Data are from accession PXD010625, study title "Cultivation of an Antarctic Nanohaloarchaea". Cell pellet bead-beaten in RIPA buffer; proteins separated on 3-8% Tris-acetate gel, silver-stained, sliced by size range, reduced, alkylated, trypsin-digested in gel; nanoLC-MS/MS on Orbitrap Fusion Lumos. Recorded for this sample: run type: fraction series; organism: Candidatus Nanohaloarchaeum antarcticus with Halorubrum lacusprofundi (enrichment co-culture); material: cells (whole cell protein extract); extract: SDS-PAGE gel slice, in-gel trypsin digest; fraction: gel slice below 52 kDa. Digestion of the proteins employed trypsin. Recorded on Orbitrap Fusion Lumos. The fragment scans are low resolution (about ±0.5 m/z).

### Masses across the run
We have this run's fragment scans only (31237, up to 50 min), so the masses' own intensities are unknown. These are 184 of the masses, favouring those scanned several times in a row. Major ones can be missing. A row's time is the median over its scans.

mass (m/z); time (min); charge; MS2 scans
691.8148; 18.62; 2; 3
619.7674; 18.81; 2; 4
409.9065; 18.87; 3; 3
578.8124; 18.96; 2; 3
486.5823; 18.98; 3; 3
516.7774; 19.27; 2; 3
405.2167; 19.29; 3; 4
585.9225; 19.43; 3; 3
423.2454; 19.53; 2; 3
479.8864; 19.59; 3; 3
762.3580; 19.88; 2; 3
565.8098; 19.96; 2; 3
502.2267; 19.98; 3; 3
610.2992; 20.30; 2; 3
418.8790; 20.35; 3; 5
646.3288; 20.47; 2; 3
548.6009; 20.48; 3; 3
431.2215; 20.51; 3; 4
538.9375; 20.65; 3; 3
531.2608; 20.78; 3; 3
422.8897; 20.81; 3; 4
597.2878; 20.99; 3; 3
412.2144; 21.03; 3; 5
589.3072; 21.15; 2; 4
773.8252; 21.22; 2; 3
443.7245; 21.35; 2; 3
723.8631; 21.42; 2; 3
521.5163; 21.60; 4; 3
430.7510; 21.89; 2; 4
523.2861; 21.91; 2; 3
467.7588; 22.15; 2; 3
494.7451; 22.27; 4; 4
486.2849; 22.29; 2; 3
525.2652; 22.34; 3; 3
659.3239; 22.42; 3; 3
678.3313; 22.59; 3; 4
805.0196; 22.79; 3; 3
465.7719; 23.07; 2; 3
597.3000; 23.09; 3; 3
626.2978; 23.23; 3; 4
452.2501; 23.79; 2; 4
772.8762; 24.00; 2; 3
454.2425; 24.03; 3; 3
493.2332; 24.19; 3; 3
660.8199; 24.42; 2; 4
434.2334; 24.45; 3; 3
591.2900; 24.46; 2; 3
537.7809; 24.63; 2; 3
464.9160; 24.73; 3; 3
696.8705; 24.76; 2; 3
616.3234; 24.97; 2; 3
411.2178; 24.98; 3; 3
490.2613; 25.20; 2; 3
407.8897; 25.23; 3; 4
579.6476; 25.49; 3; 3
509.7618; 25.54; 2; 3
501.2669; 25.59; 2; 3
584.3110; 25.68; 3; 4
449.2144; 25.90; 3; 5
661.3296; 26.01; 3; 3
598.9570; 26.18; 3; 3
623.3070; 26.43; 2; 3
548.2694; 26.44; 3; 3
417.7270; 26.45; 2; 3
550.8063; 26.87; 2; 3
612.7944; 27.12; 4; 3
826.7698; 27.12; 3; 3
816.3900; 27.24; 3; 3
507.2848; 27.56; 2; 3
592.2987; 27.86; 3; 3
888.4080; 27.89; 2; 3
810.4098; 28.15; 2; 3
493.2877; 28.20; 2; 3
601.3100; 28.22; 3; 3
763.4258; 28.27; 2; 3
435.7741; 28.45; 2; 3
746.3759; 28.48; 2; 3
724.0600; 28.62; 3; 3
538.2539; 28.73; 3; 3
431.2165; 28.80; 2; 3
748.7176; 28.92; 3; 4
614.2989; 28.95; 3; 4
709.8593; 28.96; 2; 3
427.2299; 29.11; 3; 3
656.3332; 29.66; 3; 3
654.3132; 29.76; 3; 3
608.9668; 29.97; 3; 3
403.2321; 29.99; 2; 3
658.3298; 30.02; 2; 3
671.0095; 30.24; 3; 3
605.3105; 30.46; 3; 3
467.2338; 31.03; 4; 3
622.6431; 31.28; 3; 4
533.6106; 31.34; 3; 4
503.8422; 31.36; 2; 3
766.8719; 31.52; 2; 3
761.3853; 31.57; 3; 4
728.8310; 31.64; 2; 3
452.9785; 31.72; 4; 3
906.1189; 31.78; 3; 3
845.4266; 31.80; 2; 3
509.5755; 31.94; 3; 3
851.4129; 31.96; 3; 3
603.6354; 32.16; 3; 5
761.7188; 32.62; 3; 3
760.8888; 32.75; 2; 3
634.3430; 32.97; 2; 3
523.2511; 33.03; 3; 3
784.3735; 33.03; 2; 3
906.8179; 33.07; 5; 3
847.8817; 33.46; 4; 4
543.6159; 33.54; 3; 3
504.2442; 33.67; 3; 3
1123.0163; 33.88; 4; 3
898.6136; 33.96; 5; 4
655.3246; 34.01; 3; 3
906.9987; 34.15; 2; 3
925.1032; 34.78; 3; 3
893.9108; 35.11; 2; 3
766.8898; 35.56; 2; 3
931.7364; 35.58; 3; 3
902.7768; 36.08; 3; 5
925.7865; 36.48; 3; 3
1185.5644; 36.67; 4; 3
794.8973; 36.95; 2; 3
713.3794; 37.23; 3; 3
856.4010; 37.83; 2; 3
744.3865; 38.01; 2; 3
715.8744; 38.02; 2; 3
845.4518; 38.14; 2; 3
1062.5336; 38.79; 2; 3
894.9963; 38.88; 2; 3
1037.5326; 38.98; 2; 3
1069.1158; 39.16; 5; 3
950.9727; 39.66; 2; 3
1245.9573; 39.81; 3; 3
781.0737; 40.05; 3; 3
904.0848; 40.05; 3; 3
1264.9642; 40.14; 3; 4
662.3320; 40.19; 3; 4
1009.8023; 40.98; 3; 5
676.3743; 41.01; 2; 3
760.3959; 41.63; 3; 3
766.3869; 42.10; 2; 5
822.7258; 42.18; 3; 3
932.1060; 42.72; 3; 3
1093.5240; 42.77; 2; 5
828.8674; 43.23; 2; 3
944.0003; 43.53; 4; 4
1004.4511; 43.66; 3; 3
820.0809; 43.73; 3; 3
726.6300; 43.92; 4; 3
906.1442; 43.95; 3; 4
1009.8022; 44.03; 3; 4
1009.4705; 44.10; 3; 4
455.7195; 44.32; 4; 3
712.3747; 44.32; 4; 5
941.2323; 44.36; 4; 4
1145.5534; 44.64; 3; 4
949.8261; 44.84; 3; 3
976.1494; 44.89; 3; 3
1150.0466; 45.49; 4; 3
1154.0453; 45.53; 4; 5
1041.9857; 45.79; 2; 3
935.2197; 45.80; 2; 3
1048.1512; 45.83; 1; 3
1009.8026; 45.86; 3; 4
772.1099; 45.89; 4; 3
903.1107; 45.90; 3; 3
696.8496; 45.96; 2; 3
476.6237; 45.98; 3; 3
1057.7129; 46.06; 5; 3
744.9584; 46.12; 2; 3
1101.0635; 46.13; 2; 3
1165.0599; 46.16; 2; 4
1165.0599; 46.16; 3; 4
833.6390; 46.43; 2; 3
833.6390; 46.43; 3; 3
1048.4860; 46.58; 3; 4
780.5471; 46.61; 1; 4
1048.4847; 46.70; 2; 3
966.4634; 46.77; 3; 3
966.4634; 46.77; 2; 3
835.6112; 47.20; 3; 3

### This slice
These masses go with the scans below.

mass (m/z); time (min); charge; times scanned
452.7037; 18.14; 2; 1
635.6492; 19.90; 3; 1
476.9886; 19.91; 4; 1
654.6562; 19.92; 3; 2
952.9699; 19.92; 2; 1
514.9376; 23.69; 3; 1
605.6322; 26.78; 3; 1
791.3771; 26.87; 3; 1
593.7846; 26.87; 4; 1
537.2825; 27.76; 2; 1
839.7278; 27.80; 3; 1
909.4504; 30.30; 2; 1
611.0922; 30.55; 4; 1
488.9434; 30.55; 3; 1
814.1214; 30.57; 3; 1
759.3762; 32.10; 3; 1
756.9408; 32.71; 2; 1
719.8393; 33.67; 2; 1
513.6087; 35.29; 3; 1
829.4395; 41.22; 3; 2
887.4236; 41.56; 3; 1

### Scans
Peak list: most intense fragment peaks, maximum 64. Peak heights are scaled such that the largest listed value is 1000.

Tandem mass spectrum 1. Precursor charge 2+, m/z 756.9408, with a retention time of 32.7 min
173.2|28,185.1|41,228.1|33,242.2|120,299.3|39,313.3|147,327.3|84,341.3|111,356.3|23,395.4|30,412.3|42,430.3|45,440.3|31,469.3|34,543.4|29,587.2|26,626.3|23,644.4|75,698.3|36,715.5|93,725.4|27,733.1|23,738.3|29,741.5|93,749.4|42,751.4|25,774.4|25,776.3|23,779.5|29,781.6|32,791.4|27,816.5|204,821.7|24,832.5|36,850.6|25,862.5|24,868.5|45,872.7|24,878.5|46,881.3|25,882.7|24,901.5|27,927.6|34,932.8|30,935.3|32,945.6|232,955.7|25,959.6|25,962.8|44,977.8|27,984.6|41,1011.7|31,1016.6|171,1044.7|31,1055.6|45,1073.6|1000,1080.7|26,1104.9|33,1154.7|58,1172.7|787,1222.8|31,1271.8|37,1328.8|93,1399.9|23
Candidate sequences:
1) IAGVVGAETATIGVVR (confidence 99%)
Assignments: y4 (430.3), y5 (543.4), y6 (644.4), y7 (715.5), y8 (816.5), y9 (945.6), y10 (1016.6), y11 (1073.6), y12 (1172.7), y13 (1271.8), y14 (1328.8), y15 (1399.9), b2 (185.1), b3 (242.2), b4 (341.3), b5 (440.3), y3-17 (356.3), y6-18 (626.3), y9-18 (927.6), y12-18 (1154.7), a4 (313.3), a6 (469.3)

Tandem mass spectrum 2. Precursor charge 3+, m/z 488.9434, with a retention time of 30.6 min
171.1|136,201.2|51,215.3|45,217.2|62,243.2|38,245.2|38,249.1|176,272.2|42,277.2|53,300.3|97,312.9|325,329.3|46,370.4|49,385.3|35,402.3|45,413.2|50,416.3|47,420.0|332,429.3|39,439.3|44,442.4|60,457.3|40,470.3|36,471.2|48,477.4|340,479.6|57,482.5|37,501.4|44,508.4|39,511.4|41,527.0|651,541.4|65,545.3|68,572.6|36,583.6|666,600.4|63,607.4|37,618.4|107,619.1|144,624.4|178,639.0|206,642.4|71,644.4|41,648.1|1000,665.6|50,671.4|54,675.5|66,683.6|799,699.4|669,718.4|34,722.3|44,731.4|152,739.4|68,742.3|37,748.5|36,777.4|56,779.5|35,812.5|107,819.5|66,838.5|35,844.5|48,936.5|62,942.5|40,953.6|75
Candidate sequences:
1) VAELVDVDVPRPR (confidence 99%)
Assignments: y5 (624.4), y5^2 (312.9), y6 (739.4), y6^2 (370.4), y7 (838.5), y7^2 (420.0), y8 (953.6), y8^2 (477.4), y9^2 (527.0), y10^2 (583.6), y11^2 (648.1), y12^2 (683.6), b2 (171.1), b3 (300.3), b4 (413.2), y4-17 (508.4), y5-17 (607.4), y11-18^2 (639.0)

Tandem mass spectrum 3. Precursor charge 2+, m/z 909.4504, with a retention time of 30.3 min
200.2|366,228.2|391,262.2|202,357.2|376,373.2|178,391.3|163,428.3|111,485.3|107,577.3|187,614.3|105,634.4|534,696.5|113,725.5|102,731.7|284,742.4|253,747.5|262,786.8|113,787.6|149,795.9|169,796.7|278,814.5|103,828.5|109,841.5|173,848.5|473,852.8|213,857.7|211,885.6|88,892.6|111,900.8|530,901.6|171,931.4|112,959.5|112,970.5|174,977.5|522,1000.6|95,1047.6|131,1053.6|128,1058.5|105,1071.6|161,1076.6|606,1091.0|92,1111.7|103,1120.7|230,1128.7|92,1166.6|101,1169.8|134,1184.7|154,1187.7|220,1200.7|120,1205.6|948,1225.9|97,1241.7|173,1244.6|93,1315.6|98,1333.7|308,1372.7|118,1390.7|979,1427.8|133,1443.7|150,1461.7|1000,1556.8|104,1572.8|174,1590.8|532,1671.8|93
Candidate sequences:
1) NLEAGKEVETLGWEDK (confidence 99%)
Assignments: y2 (262.2), y3 (391.3), y4 (577.3), y5 (634.4), y6 (747.5), y7 (848.5), y8 (977.5), y9 (1076.6), y10 (1205.6), y11 (1333.7), y12 (1390.7), y13 (1461.7), y13^2 (731.7), y14 (1590.8), y14^2 (795.9), y15^2 (852.8), b2 (228.2), b3 (357.2), b4 (428.3), b5 (485.3), b7 (742.4), b8 (841.5), b9 (970.5), b10 (1071.6), b11 (1184.7), b12 (1241.7), b13 (1427.8), b14 (1556.8), b15 (1671.8), y3-18 (373.2), y8-18 (959.5), y10-18 (1187.7), y12-18 (1372.7), y13-18 (1443.7), y14-18 (1572.8), b7-17 (725.5), b10-18 (1053.6), b11-18 (1166.6), a2 (200.2), precursor-18^2 (900.8)

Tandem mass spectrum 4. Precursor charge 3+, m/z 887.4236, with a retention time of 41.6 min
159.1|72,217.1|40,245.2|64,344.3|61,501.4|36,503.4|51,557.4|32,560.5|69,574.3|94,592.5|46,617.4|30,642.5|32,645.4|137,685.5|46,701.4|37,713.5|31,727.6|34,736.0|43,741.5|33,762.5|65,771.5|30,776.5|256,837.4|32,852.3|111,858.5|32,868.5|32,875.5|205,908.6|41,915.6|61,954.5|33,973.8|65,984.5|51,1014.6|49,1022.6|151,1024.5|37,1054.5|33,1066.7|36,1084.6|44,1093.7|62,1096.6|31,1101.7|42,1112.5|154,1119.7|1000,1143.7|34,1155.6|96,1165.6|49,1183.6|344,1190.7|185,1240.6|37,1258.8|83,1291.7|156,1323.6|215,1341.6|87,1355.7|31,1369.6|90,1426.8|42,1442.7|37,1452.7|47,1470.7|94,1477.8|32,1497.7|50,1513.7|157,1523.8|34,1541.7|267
Candidate sequences:
1) SAEYDRDFQAWTAPFVMAAINTR (confidence 99%)
Assignments: y4 (503.4), y5 (574.3), y6 (645.4), y7 (776.5), y8 (875.5), y9 (1022.6), y10 (1119.7), y10^2 (560.5), y11 (1190.7), y12 (1291.7), y13 (1477.8), b7 (837.4), b8 (984.5), b9 (1112.5), b10 (1183.6), b10^2 (592.5), b11 (1369.6), b11^2 (685.5), b12 (1470.7), b12^2 (736.0), b13 (1541.7), b13^2 (771.5), y5-17 (557.4), y10-18 (1101.7), y19-18^2 (1096.6), b10-18 (1165.6), b12-18 (1452.7), b13-18 (1523.8), a10 (1155.6), a11 (1341.6), a13 (1513.7)

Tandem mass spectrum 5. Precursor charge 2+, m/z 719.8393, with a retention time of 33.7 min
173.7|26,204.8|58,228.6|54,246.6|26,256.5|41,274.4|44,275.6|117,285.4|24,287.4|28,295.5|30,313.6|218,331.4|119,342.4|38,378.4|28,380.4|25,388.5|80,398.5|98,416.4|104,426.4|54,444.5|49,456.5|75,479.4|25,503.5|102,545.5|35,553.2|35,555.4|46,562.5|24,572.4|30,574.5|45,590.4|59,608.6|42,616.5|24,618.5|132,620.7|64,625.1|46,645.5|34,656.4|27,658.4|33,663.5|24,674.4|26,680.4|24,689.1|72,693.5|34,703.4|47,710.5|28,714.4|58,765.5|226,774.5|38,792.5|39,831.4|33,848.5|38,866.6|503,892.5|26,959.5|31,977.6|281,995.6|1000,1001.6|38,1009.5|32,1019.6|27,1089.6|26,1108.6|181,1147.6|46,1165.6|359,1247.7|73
Candidate sequences:
1) DGTGIETFDDLAGK (confidence 99%)
Assignments: y3 (275.6), y4 (388.5), y5 (503.5), y6 (618.5), y7 (765.5), y8 (866.6), y9 (995.6), y10 (1108.6), y11 (1165.6), b3 (274.4), b4 (331.4), b5 (444.5), b7 (674.4), y8-18 (848.5), y9-18 (977.6), b5-18 (426.4), b6-18 (555.4), b7-18 (656.4), a5 (416.4), a6 (545.5)

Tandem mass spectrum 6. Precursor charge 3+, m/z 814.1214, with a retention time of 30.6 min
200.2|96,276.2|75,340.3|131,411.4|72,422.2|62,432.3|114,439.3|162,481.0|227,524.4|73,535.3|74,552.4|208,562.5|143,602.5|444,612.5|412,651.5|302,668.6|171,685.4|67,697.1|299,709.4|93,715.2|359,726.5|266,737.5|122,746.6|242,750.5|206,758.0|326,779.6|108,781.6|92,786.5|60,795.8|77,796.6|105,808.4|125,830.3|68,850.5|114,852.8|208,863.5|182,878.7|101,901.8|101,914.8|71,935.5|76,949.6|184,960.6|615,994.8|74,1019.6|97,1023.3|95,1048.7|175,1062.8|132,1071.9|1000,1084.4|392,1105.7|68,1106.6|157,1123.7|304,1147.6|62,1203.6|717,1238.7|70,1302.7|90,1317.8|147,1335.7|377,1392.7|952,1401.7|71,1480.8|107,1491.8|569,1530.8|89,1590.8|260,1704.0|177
Candidate sequences:
1) VAKPGGQVLVVGPDYPHNPVLQR (confidence 99%)
Assignments: y5 (612.5), y6 (726.5), y7 (863.5), y7^2 (432.3), y8 (960.6), y8^2 (481.0), y9 (1123.7), y9^2 (562.5), y10 (1238.7), y11 (1335.7), y11^2 (668.6), y12 (1392.7), y12^2 (697.1), y13 (1491.8), y13^2 (746.6), y14 (1590.8), y14^2 (795.8), y15 (1704.0), y15^2 (852.8), y18^2 (994.8), y19^2 (1023.3), y20^2 (1071.9), y20^3 (715.2), b8 (737.5), b9 (850.5), b10 (949.6), b11 (1048.7), b14 (1317.8), b15 (1480.8), y9-17 (1106.6), y20-18^2 (1062.8), y6-17 or a8 (709.4), precursor-18^3 (808.4)

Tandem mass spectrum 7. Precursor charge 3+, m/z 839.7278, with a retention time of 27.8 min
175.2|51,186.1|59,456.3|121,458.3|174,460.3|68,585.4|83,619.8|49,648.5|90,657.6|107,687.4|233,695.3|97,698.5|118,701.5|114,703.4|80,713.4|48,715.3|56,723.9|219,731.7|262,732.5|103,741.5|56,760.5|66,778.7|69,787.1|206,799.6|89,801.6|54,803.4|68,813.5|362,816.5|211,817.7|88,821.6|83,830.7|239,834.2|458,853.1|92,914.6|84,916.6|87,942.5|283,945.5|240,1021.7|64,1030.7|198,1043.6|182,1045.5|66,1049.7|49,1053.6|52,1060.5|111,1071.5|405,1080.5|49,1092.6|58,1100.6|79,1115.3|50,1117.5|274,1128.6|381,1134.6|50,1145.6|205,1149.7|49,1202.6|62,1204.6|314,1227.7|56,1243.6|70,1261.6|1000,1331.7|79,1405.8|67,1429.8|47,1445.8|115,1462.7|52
Candidate sequences:
1) RLADELDEEGKGSGDEEGGDGIIR (confidence 99%)
Assignments: y1 (175.2), y4 (458.3), y7 (687.4), y8 (816.5), y9 (945.5), y10 (1060.5), y11 (1117.5), y12 (1204.6), y13 (1261.6), y14^2 (695.3), y15^2 (723.9), y17^2 (853.1), b4 (456.3), b5 (585.4), b6 (698.5), b7 (813.5), b8 (942.5), b9 (1071.5), b10 (1128.6), b12^2 (657.6), b15^2 (787.1), b20^2 (1030.7), y13-18 (1243.6), b9-18 (1053.6), b12-18^2 (648.5), a8 (914.6), a9 or y10-17 (1043.6), precursor-18^3 (834.2), y8 iso1 (817.7)

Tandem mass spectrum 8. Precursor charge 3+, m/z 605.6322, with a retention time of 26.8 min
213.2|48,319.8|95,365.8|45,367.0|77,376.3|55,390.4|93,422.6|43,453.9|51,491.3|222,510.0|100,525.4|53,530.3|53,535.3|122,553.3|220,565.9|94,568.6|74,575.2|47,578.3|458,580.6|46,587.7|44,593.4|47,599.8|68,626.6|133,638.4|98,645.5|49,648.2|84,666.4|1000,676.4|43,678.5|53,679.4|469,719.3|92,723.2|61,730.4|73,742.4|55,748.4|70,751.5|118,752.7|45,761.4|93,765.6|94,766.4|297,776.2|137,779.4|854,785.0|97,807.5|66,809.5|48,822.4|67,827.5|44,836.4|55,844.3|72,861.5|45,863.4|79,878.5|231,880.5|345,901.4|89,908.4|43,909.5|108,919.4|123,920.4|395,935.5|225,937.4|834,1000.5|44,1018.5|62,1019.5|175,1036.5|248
Candidate sequences:
1) GGHDSVIIVGNSTSGC(cam)VR (confidence 99%)
Assignments: y4 (491.3), y5 (578.3), y6 (679.4), y7 (766.4), y8 (880.5), y9 (937.4), y10 (1036.5), b6 (553.3), b7 (666.4), b8 (779.4), b8^2 (390.4), b9 (878.5), b10 (935.5), y7-18 (748.4), y8-17 (863.4), y9-18 (919.4), y9-17 (920.4), y10-18 (1018.5), y10-17 (1019.5), b6-18 (535.3), b7-18 (648.2), b8-18 (761.4), a8 (751.5)

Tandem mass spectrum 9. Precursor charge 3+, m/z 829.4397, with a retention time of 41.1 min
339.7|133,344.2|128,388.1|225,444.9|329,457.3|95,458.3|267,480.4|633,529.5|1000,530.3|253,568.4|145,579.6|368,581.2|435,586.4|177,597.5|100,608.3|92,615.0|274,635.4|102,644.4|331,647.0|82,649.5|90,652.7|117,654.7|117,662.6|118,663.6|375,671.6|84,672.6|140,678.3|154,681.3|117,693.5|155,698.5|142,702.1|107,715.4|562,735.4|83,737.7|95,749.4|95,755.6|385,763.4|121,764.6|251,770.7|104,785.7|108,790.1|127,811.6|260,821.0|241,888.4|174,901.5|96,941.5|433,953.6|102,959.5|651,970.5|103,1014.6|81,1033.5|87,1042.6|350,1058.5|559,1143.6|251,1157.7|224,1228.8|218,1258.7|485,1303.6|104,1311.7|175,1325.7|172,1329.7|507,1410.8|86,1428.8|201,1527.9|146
Candidate sequences:
1) HSVAADPPLAVVADTTLIADAPWR (confidence 99%)
Assignments: y3 (458.3), y4 (529.5), y5 (644.4), y6 (715.4), y8 (941.5), y9 (1042.6), y10 (1143.6), y11 (1258.7), y12 (1329.7), y13 (1428.8), y14 (1527.9), y18^2 (953.6), b6 (581.2), b7 (678.3), b7^2 (339.7), b9 (888.4), b9^2 (444.9), b10 (959.5), b10^2 (480.4), b11 (1058.5), b12 (1157.7), b12^2 (579.6), b13 (1228.8), b13^2 (615.0), b14^2 (672.6), y2-17 (344.2), y12-18 (1311.7), y13-18 (1410.8), y14-18^2 (755.6), b14-18 (1325.7), b14-18^2 (663.6), b17-18^2 (821.0), b20-18^2 (970.5), y14^2 or b16-18^2 (764.6), y4 iso1 (530.3)

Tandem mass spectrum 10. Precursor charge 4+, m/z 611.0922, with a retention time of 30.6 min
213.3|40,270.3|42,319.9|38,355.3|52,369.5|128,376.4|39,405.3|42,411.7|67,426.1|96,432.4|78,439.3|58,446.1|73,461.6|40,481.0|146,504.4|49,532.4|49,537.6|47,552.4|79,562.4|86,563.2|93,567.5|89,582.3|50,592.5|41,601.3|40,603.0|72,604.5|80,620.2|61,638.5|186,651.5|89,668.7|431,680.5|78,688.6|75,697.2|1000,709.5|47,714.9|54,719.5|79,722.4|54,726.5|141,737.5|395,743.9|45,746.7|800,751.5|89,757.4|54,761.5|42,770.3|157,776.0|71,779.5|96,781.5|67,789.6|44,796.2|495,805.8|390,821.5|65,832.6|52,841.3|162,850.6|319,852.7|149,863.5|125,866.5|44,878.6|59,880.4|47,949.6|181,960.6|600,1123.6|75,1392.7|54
Candidate sequences:
1) VAKPGGQVLVVGPDYPHNPVLQR isolated at M+1 (confidence 99%)
Assignments: y6 (726.5), y7 (863.5), y7^2 (432.4), y8 (960.6), y8^2 (481.0), y9 (1123.6), y9^2 (562.4), y11^2 (668.7), y12 (1392.7), y12^2 (697.2), y13^2 (746.7), y14^2 (796.2), y15^2 (852.7), b7 (638.5), b8 (737.5), b8^2 (369.5), b9 (850.6), b9^2 (426.1), b10 (949.6), b16^2 (789.6), b8-18 (719.5), b9-18 (832.6)

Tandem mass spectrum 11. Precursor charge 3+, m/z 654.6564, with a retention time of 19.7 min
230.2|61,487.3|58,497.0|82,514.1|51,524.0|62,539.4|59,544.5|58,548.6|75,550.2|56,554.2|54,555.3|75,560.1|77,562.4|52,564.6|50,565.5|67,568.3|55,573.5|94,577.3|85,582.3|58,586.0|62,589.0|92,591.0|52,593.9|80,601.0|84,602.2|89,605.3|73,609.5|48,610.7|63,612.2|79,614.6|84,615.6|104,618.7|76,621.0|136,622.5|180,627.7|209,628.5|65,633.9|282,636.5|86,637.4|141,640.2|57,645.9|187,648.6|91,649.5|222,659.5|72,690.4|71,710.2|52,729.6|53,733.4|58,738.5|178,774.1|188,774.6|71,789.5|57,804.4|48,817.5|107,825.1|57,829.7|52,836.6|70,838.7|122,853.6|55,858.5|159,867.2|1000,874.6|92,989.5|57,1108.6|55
Candidate sequences:
1) TKGEAGTGDVNQAVHH(cam)QR (confidence 50%)
2) TKGEAGTGDVNQAVH(cam)HQR (confidence 20%)
3) none of these (confidence 30%)
Too few site-determining ions to place the modification firmly.
Assignments for the leading candidate: y3 (497.0), y9^2 (573.5), y13^2 (738.5), y14^2 (774.1), y15^2 (838.7), y16^2 (867.2), y17^3 (621.0), b13^2 (615.6), precursor-18^3 (648.6)

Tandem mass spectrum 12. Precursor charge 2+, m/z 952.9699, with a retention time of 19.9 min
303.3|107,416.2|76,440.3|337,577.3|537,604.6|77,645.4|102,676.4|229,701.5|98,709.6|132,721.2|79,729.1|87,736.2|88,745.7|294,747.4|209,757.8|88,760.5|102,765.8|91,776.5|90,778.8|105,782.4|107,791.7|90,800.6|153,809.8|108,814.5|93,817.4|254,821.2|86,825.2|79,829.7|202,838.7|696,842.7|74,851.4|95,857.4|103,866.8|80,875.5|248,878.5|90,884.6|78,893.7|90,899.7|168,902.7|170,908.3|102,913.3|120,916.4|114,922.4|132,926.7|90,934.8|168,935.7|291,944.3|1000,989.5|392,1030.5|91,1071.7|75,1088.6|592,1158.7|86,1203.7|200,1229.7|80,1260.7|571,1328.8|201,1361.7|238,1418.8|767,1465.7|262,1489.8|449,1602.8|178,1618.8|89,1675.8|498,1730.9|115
Candidate sequences:
1) TKGEAGTGDVNQAVHHQR (confidence 99%)
Assignments: y2 (303.3), y3 (440.3), y4 (577.3), y5 (676.4), y6 (747.4), y7 (875.5), y8 (989.5), y9 (1088.6), y10 (1203.7), y11 (1260.7), y12 (1361.7), y13 (1418.8), y14 (1489.8), y15 (1618.8), y16 (1675.8), y16^2 (838.7), y17^2 (902.7), b4 (416.2), b7 (645.4), b9 (817.4), b10 (916.4), b11 (1030.5), b12 (1158.7), b13 (1229.7), b14 (1328.8), b15 (1465.7), b16 (1602.8), b17 (1730.9), y9-17 (1071.7), precursor-18^2 (944.3)

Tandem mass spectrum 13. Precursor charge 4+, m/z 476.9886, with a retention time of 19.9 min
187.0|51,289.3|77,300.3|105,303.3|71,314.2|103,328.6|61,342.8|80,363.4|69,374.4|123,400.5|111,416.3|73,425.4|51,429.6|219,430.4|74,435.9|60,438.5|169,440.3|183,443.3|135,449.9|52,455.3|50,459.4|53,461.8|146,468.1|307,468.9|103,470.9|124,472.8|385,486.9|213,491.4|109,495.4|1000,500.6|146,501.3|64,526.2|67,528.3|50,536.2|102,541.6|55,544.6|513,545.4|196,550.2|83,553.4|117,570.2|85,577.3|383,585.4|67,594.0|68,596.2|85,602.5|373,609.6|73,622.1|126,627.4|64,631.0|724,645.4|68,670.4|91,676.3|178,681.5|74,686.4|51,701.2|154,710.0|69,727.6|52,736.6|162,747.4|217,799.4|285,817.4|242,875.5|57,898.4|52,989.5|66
The same neutral mass as scan 12, in a different charge state and at about the same time. The peaks in common include that scan's b9, y2, y3, y4, y5, y6, y7 and y8.
Candidate sequences:
1) TKGEAGTGDVNQAVHHQR (confidence 99%)
Assignments: y2 (303.3), y3 (440.3), y4 (577.3), y4^2 (289.3), y5 (676.3), y6 (747.4), y6^2 (374.4), y7 (875.5), y7^2 (438.5), y8 (989.5), y8^2 (495.4), y9^2 (544.6), y10^2 (602.5), y11^2 (631.0), y12^2 (681.5), y13^2 (710.0), b4 (416.3), b7 (645.4), b9 (817.4), y14-18^2 (736.6), b6-18 (526.2), b9-18 (799.4), b10-18 (898.4), b10-18^2 (449.9), precursor-18^4 (472.8)

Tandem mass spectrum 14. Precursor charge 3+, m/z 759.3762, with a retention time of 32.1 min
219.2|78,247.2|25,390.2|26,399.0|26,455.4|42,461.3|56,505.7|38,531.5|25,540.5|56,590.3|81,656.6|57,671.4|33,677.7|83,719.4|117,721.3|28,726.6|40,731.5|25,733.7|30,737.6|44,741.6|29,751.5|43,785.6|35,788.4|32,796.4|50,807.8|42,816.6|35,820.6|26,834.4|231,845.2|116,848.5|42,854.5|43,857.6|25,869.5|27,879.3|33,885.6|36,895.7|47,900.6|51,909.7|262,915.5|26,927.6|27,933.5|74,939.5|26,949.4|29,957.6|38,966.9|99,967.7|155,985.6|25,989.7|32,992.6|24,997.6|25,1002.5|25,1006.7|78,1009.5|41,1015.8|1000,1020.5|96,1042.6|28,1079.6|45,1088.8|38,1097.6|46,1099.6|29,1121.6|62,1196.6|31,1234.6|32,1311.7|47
Candidate sequences:
1) VFPDEGGRLALTSVDEEAAGSR (confidence 99%)
Assignments: y4 (390.2), y5 (461.3), y6 (590.3), y7 (719.4), y8 (834.4), y9 (933.5), y10 (1020.5), y11 (1121.6), y12 (1234.6), y16^2 (816.6), y17^2 (845.2), y18^2 (909.7), y19^2 (966.9), y20^2 (1015.8), y20^3 (677.7), b2 (247.2), y9-18 (915.5), y10-18 (1002.5), a2 (219.2)

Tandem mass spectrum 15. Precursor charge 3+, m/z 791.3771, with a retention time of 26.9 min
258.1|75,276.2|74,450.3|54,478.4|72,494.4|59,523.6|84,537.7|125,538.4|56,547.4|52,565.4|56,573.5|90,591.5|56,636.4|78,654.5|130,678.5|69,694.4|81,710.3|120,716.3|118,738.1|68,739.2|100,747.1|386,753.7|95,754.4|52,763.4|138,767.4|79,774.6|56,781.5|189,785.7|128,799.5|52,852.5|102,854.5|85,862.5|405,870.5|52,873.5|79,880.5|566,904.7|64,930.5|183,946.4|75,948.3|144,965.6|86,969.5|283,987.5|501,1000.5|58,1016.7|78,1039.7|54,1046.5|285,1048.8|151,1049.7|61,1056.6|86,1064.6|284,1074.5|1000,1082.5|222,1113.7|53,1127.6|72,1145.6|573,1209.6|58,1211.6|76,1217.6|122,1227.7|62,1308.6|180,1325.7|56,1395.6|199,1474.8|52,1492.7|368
Candidate sequences:
1) LLGGHSESVPSYASGGYYRDEK (confidence 99%)
Assignments: y2 (276.2), y5 (710.3), y6 (873.5), y7 (930.5), y8 (987.5), y8^2 (494.4), y9 (1074.5), y9^2 (537.7), y10 (1145.6), y10^2 (573.5), y11 (1308.6), y12 (1395.6), y13 (1492.7), y13^2 (747.1), y17^2 (948.3), y18^2 (1016.7), y20^3 (716.3), y21^3 (753.7), b5 (478.4), b6 (565.4), b7 (694.4), b8 (781.5), b9 (880.5), b11 (1064.6), b12 (1227.7), b20^2 (1048.8), b21^2 (1113.7), y2-18 (258.1), y8-18 (969.5), y9-18 (1056.6), y10-18 (1127.6), y13-18 (1474.8), b8-18 (763.4), b9-18 (862.5), b11-18 (1046.5), b12-18 (1209.6), a5 (450.3), a9 (852.5), precursor-18^3 (785.7)

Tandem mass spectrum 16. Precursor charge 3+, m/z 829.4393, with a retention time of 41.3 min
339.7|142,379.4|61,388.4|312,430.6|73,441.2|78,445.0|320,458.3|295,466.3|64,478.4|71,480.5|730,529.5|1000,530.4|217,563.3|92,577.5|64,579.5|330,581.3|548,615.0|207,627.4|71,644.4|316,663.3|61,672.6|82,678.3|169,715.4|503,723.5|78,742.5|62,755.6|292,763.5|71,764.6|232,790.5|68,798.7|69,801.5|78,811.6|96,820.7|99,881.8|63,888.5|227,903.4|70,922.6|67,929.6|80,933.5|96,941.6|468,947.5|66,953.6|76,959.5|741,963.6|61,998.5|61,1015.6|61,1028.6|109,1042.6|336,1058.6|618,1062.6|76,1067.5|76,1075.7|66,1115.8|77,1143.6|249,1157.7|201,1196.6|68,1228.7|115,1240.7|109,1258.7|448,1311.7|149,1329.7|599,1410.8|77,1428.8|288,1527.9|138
Same precursor as scan 9 and at about the same time. Recurring here: scan 9's y8, y9, y10, y11, y12, y13, y14 and y18^2.
Candidate sequences:
1) HSVAADPPLAVVADTTLIADAPWR (confidence 99%)
Assignments: y3 (458.3), y4 (529.5), y5 (644.4), y6 (715.4), y8 (941.6), y9 (1042.6), y10 (1143.6), y11 (1258.7), y12 (1329.7), y13 (1428.8), y14 (1527.9), y18^2 (953.6), b5 (466.3), b6 (581.3), b7 (678.3), b7^2 (339.7), b8^2 (388.4), b9 (888.5), b9^2 (445.0), b10 (959.5), b10^2 (480.5), b11 (1058.6), b12 (1157.7), b12^2 (579.5), b13 (1228.7), b13^2 (615.0), b14^2 (672.6), y3-17 (441.2), y5-17 (627.4), y11-18 (1240.7), y12-18 (1311.7), y13-18 (1410.8), y14-18^2 (755.6), b6-18 (563.3), y14^2 or b16-18^2 (764.6), y4 iso1 (530.4)

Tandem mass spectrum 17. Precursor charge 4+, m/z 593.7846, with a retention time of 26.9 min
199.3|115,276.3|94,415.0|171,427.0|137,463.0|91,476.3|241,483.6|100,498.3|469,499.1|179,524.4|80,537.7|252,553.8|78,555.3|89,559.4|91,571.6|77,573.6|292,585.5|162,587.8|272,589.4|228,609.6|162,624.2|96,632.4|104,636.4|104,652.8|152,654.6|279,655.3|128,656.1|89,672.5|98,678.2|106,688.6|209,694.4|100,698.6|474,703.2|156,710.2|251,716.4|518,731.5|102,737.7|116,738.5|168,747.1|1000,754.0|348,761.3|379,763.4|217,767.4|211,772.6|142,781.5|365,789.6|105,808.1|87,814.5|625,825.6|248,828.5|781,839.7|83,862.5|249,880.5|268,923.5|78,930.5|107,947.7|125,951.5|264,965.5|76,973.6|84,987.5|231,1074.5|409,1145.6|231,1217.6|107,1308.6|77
The same neutral mass as scan 15, at another charge and at about the same time. Recurring here: that scan's y7, y8, y9, y10, y11, y13^2, y20^3 and y21^3.
Candidate sequences:
1) LLGGHSESVPSYASGGYYRDEK (confidence 99%)
Assignments: y2 (276.3), y7 (930.5), y8 (987.5), y9 (1074.5), y10 (1145.6), y11 (1308.6), y12^2 (698.6), y13^2 (747.1), y13^3 (498.3), y17^3 (632.4), y18^3 (678.2), y20^3 (716.4), y21^3 (754.0), b7 (694.4), b8 (781.5), b9 (880.5), b8-18 (763.4), b9-18 (862.5), y5 or y20-18^3 (710.2), precursor-18^4 (589.4)

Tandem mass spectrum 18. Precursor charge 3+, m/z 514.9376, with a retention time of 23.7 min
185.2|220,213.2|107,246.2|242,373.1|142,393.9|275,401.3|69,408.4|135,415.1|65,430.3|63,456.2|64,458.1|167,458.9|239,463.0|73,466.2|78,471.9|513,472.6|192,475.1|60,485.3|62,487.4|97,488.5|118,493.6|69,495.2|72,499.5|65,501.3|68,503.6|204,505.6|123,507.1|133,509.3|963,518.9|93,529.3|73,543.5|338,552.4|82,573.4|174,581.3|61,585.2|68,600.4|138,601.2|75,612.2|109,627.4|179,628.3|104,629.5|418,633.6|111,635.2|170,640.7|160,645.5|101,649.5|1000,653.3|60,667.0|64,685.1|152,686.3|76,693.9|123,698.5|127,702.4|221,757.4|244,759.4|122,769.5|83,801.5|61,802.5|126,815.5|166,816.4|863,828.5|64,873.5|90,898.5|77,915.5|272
Candidate sequences:
1) ERGDAVEAARLEAR (confidence 99%)
Assignments: y2 (246.2), y4 (488.5), y7^2 (393.9), y8 (915.5), y10^2 (543.5), y12^2 (629.5), y13^3 (471.9), b5 (529.3), b7 (757.4), b8 (828.5), b11^2 (585.2), b12^2 (649.5), b13^2 (685.1), y5-17 (627.4), y8-17 (898.5), a5 (501.3), b4 or y8^2 (458.1), y6-17 or y13-18^2 (698.5), precursor-18^3 (509.3)

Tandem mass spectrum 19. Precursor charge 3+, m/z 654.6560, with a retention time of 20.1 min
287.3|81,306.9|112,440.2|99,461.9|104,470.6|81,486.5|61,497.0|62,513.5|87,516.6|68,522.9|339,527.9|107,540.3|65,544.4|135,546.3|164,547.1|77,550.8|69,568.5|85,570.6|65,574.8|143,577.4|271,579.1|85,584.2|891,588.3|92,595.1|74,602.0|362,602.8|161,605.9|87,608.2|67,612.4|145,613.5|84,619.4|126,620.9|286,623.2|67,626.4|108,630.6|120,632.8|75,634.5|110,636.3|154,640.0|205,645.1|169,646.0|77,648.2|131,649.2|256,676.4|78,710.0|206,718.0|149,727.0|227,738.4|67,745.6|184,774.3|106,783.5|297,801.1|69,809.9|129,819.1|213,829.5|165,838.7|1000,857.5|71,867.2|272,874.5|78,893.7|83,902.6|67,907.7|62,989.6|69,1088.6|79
Relative to scan 13, the neutral mass is about 57.02 Da heavier. Shared peaks include that scan's y3, y4, y5, y8 and y13^2. Shifted by that mass: that scan's b9 to 874.5.
Candidate sequences:
1) (cam)-TKGEAGTGDVNQAVHHQR (confidence 50%)
2) TK(cam)GEAGTGDVNQAVHHQR (confidence 15%)
3) none of these (confidence 35%)
Too few site-determining ions to place the modification firmly.
Assignments for the leading candidate: y3 (440.2), y4 (577.4), y5 (676.4), y8 (989.6), y9 (1088.6), y13^2 (710.0), y14^2 (745.6), y15^2 (809.9), y15^3 (540.3), y16^2 (838.7), y17^2 (902.6), b2 (287.3), b9 (874.5), b12^2 (608.2), b6-17 (584.2), b11^2 or b5 (544.4), y17^3 or y10^2 (602.0)

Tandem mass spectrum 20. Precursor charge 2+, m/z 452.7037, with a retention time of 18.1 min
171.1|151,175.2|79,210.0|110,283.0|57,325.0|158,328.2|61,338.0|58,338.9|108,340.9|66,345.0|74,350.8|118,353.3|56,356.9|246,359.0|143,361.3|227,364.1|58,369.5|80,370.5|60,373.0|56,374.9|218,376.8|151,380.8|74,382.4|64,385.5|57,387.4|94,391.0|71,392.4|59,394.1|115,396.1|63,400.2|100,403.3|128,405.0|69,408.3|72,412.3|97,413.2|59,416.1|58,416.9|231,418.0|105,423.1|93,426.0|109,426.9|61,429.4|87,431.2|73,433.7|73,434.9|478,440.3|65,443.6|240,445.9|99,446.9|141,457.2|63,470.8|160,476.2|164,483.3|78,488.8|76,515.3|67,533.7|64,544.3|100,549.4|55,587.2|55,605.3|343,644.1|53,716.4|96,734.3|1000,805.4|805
Candidate sequences:
1) VAEEDGER (confidence 99%)
Assignments: y1 (175.2), y3 (361.3), y4 (476.2), y5 (605.3), y6 (734.3), y7 (805.4), y7^2 (403.3), b2 (171.1), b4 (429.4), b5 (544.3), y5-18 (587.2), precursor-18^2 (443.6)

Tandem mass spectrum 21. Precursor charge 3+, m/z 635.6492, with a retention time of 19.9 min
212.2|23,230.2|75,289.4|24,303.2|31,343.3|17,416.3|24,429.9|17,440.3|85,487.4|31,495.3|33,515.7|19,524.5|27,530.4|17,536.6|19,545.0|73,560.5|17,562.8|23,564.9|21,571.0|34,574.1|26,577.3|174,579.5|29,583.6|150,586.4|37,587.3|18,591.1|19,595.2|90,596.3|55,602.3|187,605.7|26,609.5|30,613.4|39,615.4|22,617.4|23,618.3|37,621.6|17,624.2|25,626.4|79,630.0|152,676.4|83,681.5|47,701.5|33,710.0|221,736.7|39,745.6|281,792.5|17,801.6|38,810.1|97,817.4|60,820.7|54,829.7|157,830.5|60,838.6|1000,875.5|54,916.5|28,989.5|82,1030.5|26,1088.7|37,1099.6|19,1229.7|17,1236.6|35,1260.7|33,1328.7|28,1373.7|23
The same neutral mass as scan 13, in a different charge state and at about the same time. Recurring here: that scan's y4^2, y5, y7, y8, y8^2, y9^2, y12^2 and y13^2.
Candidate sequences:
1) TKGEAGTGDVNQAVHHQR (confidence 99%)
Assignments: y2 (303.2), y3 (440.3), y4 (577.3), y4^2 (289.4), y5 (676.4), y7 (875.5), y8 (989.5), y8^2 (495.3), y9 (1088.7), y9^2 (545.0), y11 (1260.7), y12^2 (681.5), y13^2 (710.0), y14^2 (745.6), y15^2 (810.1), y16^2 (838.6), b2 (230.2), b4 (416.3), b5 (487.4), b9 (817.4), b10 (916.5), b11 (1030.5), b13 (1229.7), b13^2 (615.4), b14 (1328.7), y16-18^2 (829.7), b2-18 (212.2), a7 (617.4), y10^2 or y17^3 (602.3), precursor-18^3 (630.0)

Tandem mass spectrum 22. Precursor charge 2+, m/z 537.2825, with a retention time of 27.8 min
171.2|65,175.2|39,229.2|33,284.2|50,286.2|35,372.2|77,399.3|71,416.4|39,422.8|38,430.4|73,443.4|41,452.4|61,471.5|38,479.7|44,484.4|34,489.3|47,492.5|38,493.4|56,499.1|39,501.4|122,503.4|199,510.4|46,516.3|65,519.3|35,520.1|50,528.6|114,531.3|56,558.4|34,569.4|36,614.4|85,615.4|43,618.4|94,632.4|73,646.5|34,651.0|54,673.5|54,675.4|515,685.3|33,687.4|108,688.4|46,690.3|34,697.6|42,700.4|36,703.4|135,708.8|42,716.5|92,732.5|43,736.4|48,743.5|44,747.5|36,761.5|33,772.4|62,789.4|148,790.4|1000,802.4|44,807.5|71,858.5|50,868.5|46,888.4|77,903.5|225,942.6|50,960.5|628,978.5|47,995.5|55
Candidate sequences:
1) LGLDGDSQIR (confidence 99%)
Assignments: y1 (175.2), y3 (416.4), y4 (503.4), y5 (618.4), y6 (675.4), y7 (790.4), y8 (903.5), y9 (960.5), b2 (171.2), b3 (284.2), y7-18 (772.4), y9-18 (942.6), precursor-18^2 (528.6)

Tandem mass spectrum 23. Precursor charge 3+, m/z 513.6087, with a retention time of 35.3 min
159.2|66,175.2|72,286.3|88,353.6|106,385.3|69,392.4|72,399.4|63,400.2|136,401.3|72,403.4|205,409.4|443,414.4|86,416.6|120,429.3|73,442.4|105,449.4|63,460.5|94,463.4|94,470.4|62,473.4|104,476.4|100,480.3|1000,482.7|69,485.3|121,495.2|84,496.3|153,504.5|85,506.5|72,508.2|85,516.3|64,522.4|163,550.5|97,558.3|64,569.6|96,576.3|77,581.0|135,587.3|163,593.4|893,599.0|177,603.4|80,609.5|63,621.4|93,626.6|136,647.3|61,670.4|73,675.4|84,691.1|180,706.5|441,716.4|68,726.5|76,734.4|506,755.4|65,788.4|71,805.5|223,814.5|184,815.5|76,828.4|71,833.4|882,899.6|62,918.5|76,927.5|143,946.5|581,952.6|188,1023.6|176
Candidate sequences:
1) SAYGHAFVLLAYAR (confidence 99%)
Assignments: y1 (175.2), y3 (409.4), y4 (480.3), y5 (593.4), y6 (706.5), y7 (805.5), y7^2 (403.4), y8 (952.6), y9 (1023.6), y10^2 (581.0), y11^2 (609.5), y12^2 (691.1), y13^2 (726.5), b2 (159.2), b5 (516.3), b6 (587.3), b7 (734.4), b8 (833.4), b9 (946.5), b12^2 (647.3), y5-17 (576.3), b7-18 (716.4)

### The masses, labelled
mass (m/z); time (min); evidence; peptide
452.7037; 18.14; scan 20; VAEEDGER
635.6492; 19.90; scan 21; TKGEAGTGDVNQAVHHQR
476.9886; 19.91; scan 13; TKGEAGTGDVNQAVHHQR
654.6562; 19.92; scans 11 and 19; (cam)-TKGEAGTGDVNQAVHHQR (uncertain)
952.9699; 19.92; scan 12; TKGEAGTGDVNQAVHHQR
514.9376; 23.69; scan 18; ERGDAVEAARLEAR
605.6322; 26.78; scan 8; GGHDSVIIVGNSTSGC(cam)VR
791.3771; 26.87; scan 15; LLGGHSESVPSYASGGYYRDEK
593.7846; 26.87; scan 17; LLGGHSESVPSYASGGYYRDEK
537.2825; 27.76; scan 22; LGLDGDSQIR
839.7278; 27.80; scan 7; RLADELDEEGKGSGDEEGGDGIIR
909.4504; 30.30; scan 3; NLEAGKEVETLGWEDK
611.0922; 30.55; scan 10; VAKPGGQVLVVGPDYPHNPVLQR isolated at M+1
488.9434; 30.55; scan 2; VAELVDVDVPRPR
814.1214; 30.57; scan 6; VAKPGGQVLVVGPDYPHNPVLQR
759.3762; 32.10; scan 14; VFPDEGGRLALTSVDEEAAGSR
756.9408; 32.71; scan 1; IAGVVGAETATIGVVR
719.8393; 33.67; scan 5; DGTGIETFDDLAGK
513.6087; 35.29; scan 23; SAYGHAFVLLAYAR
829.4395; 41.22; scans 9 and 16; HSVAADPPLAVVADTTLIADAPWR
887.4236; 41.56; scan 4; SAEYDRDFQAWTAPFVMAAINTR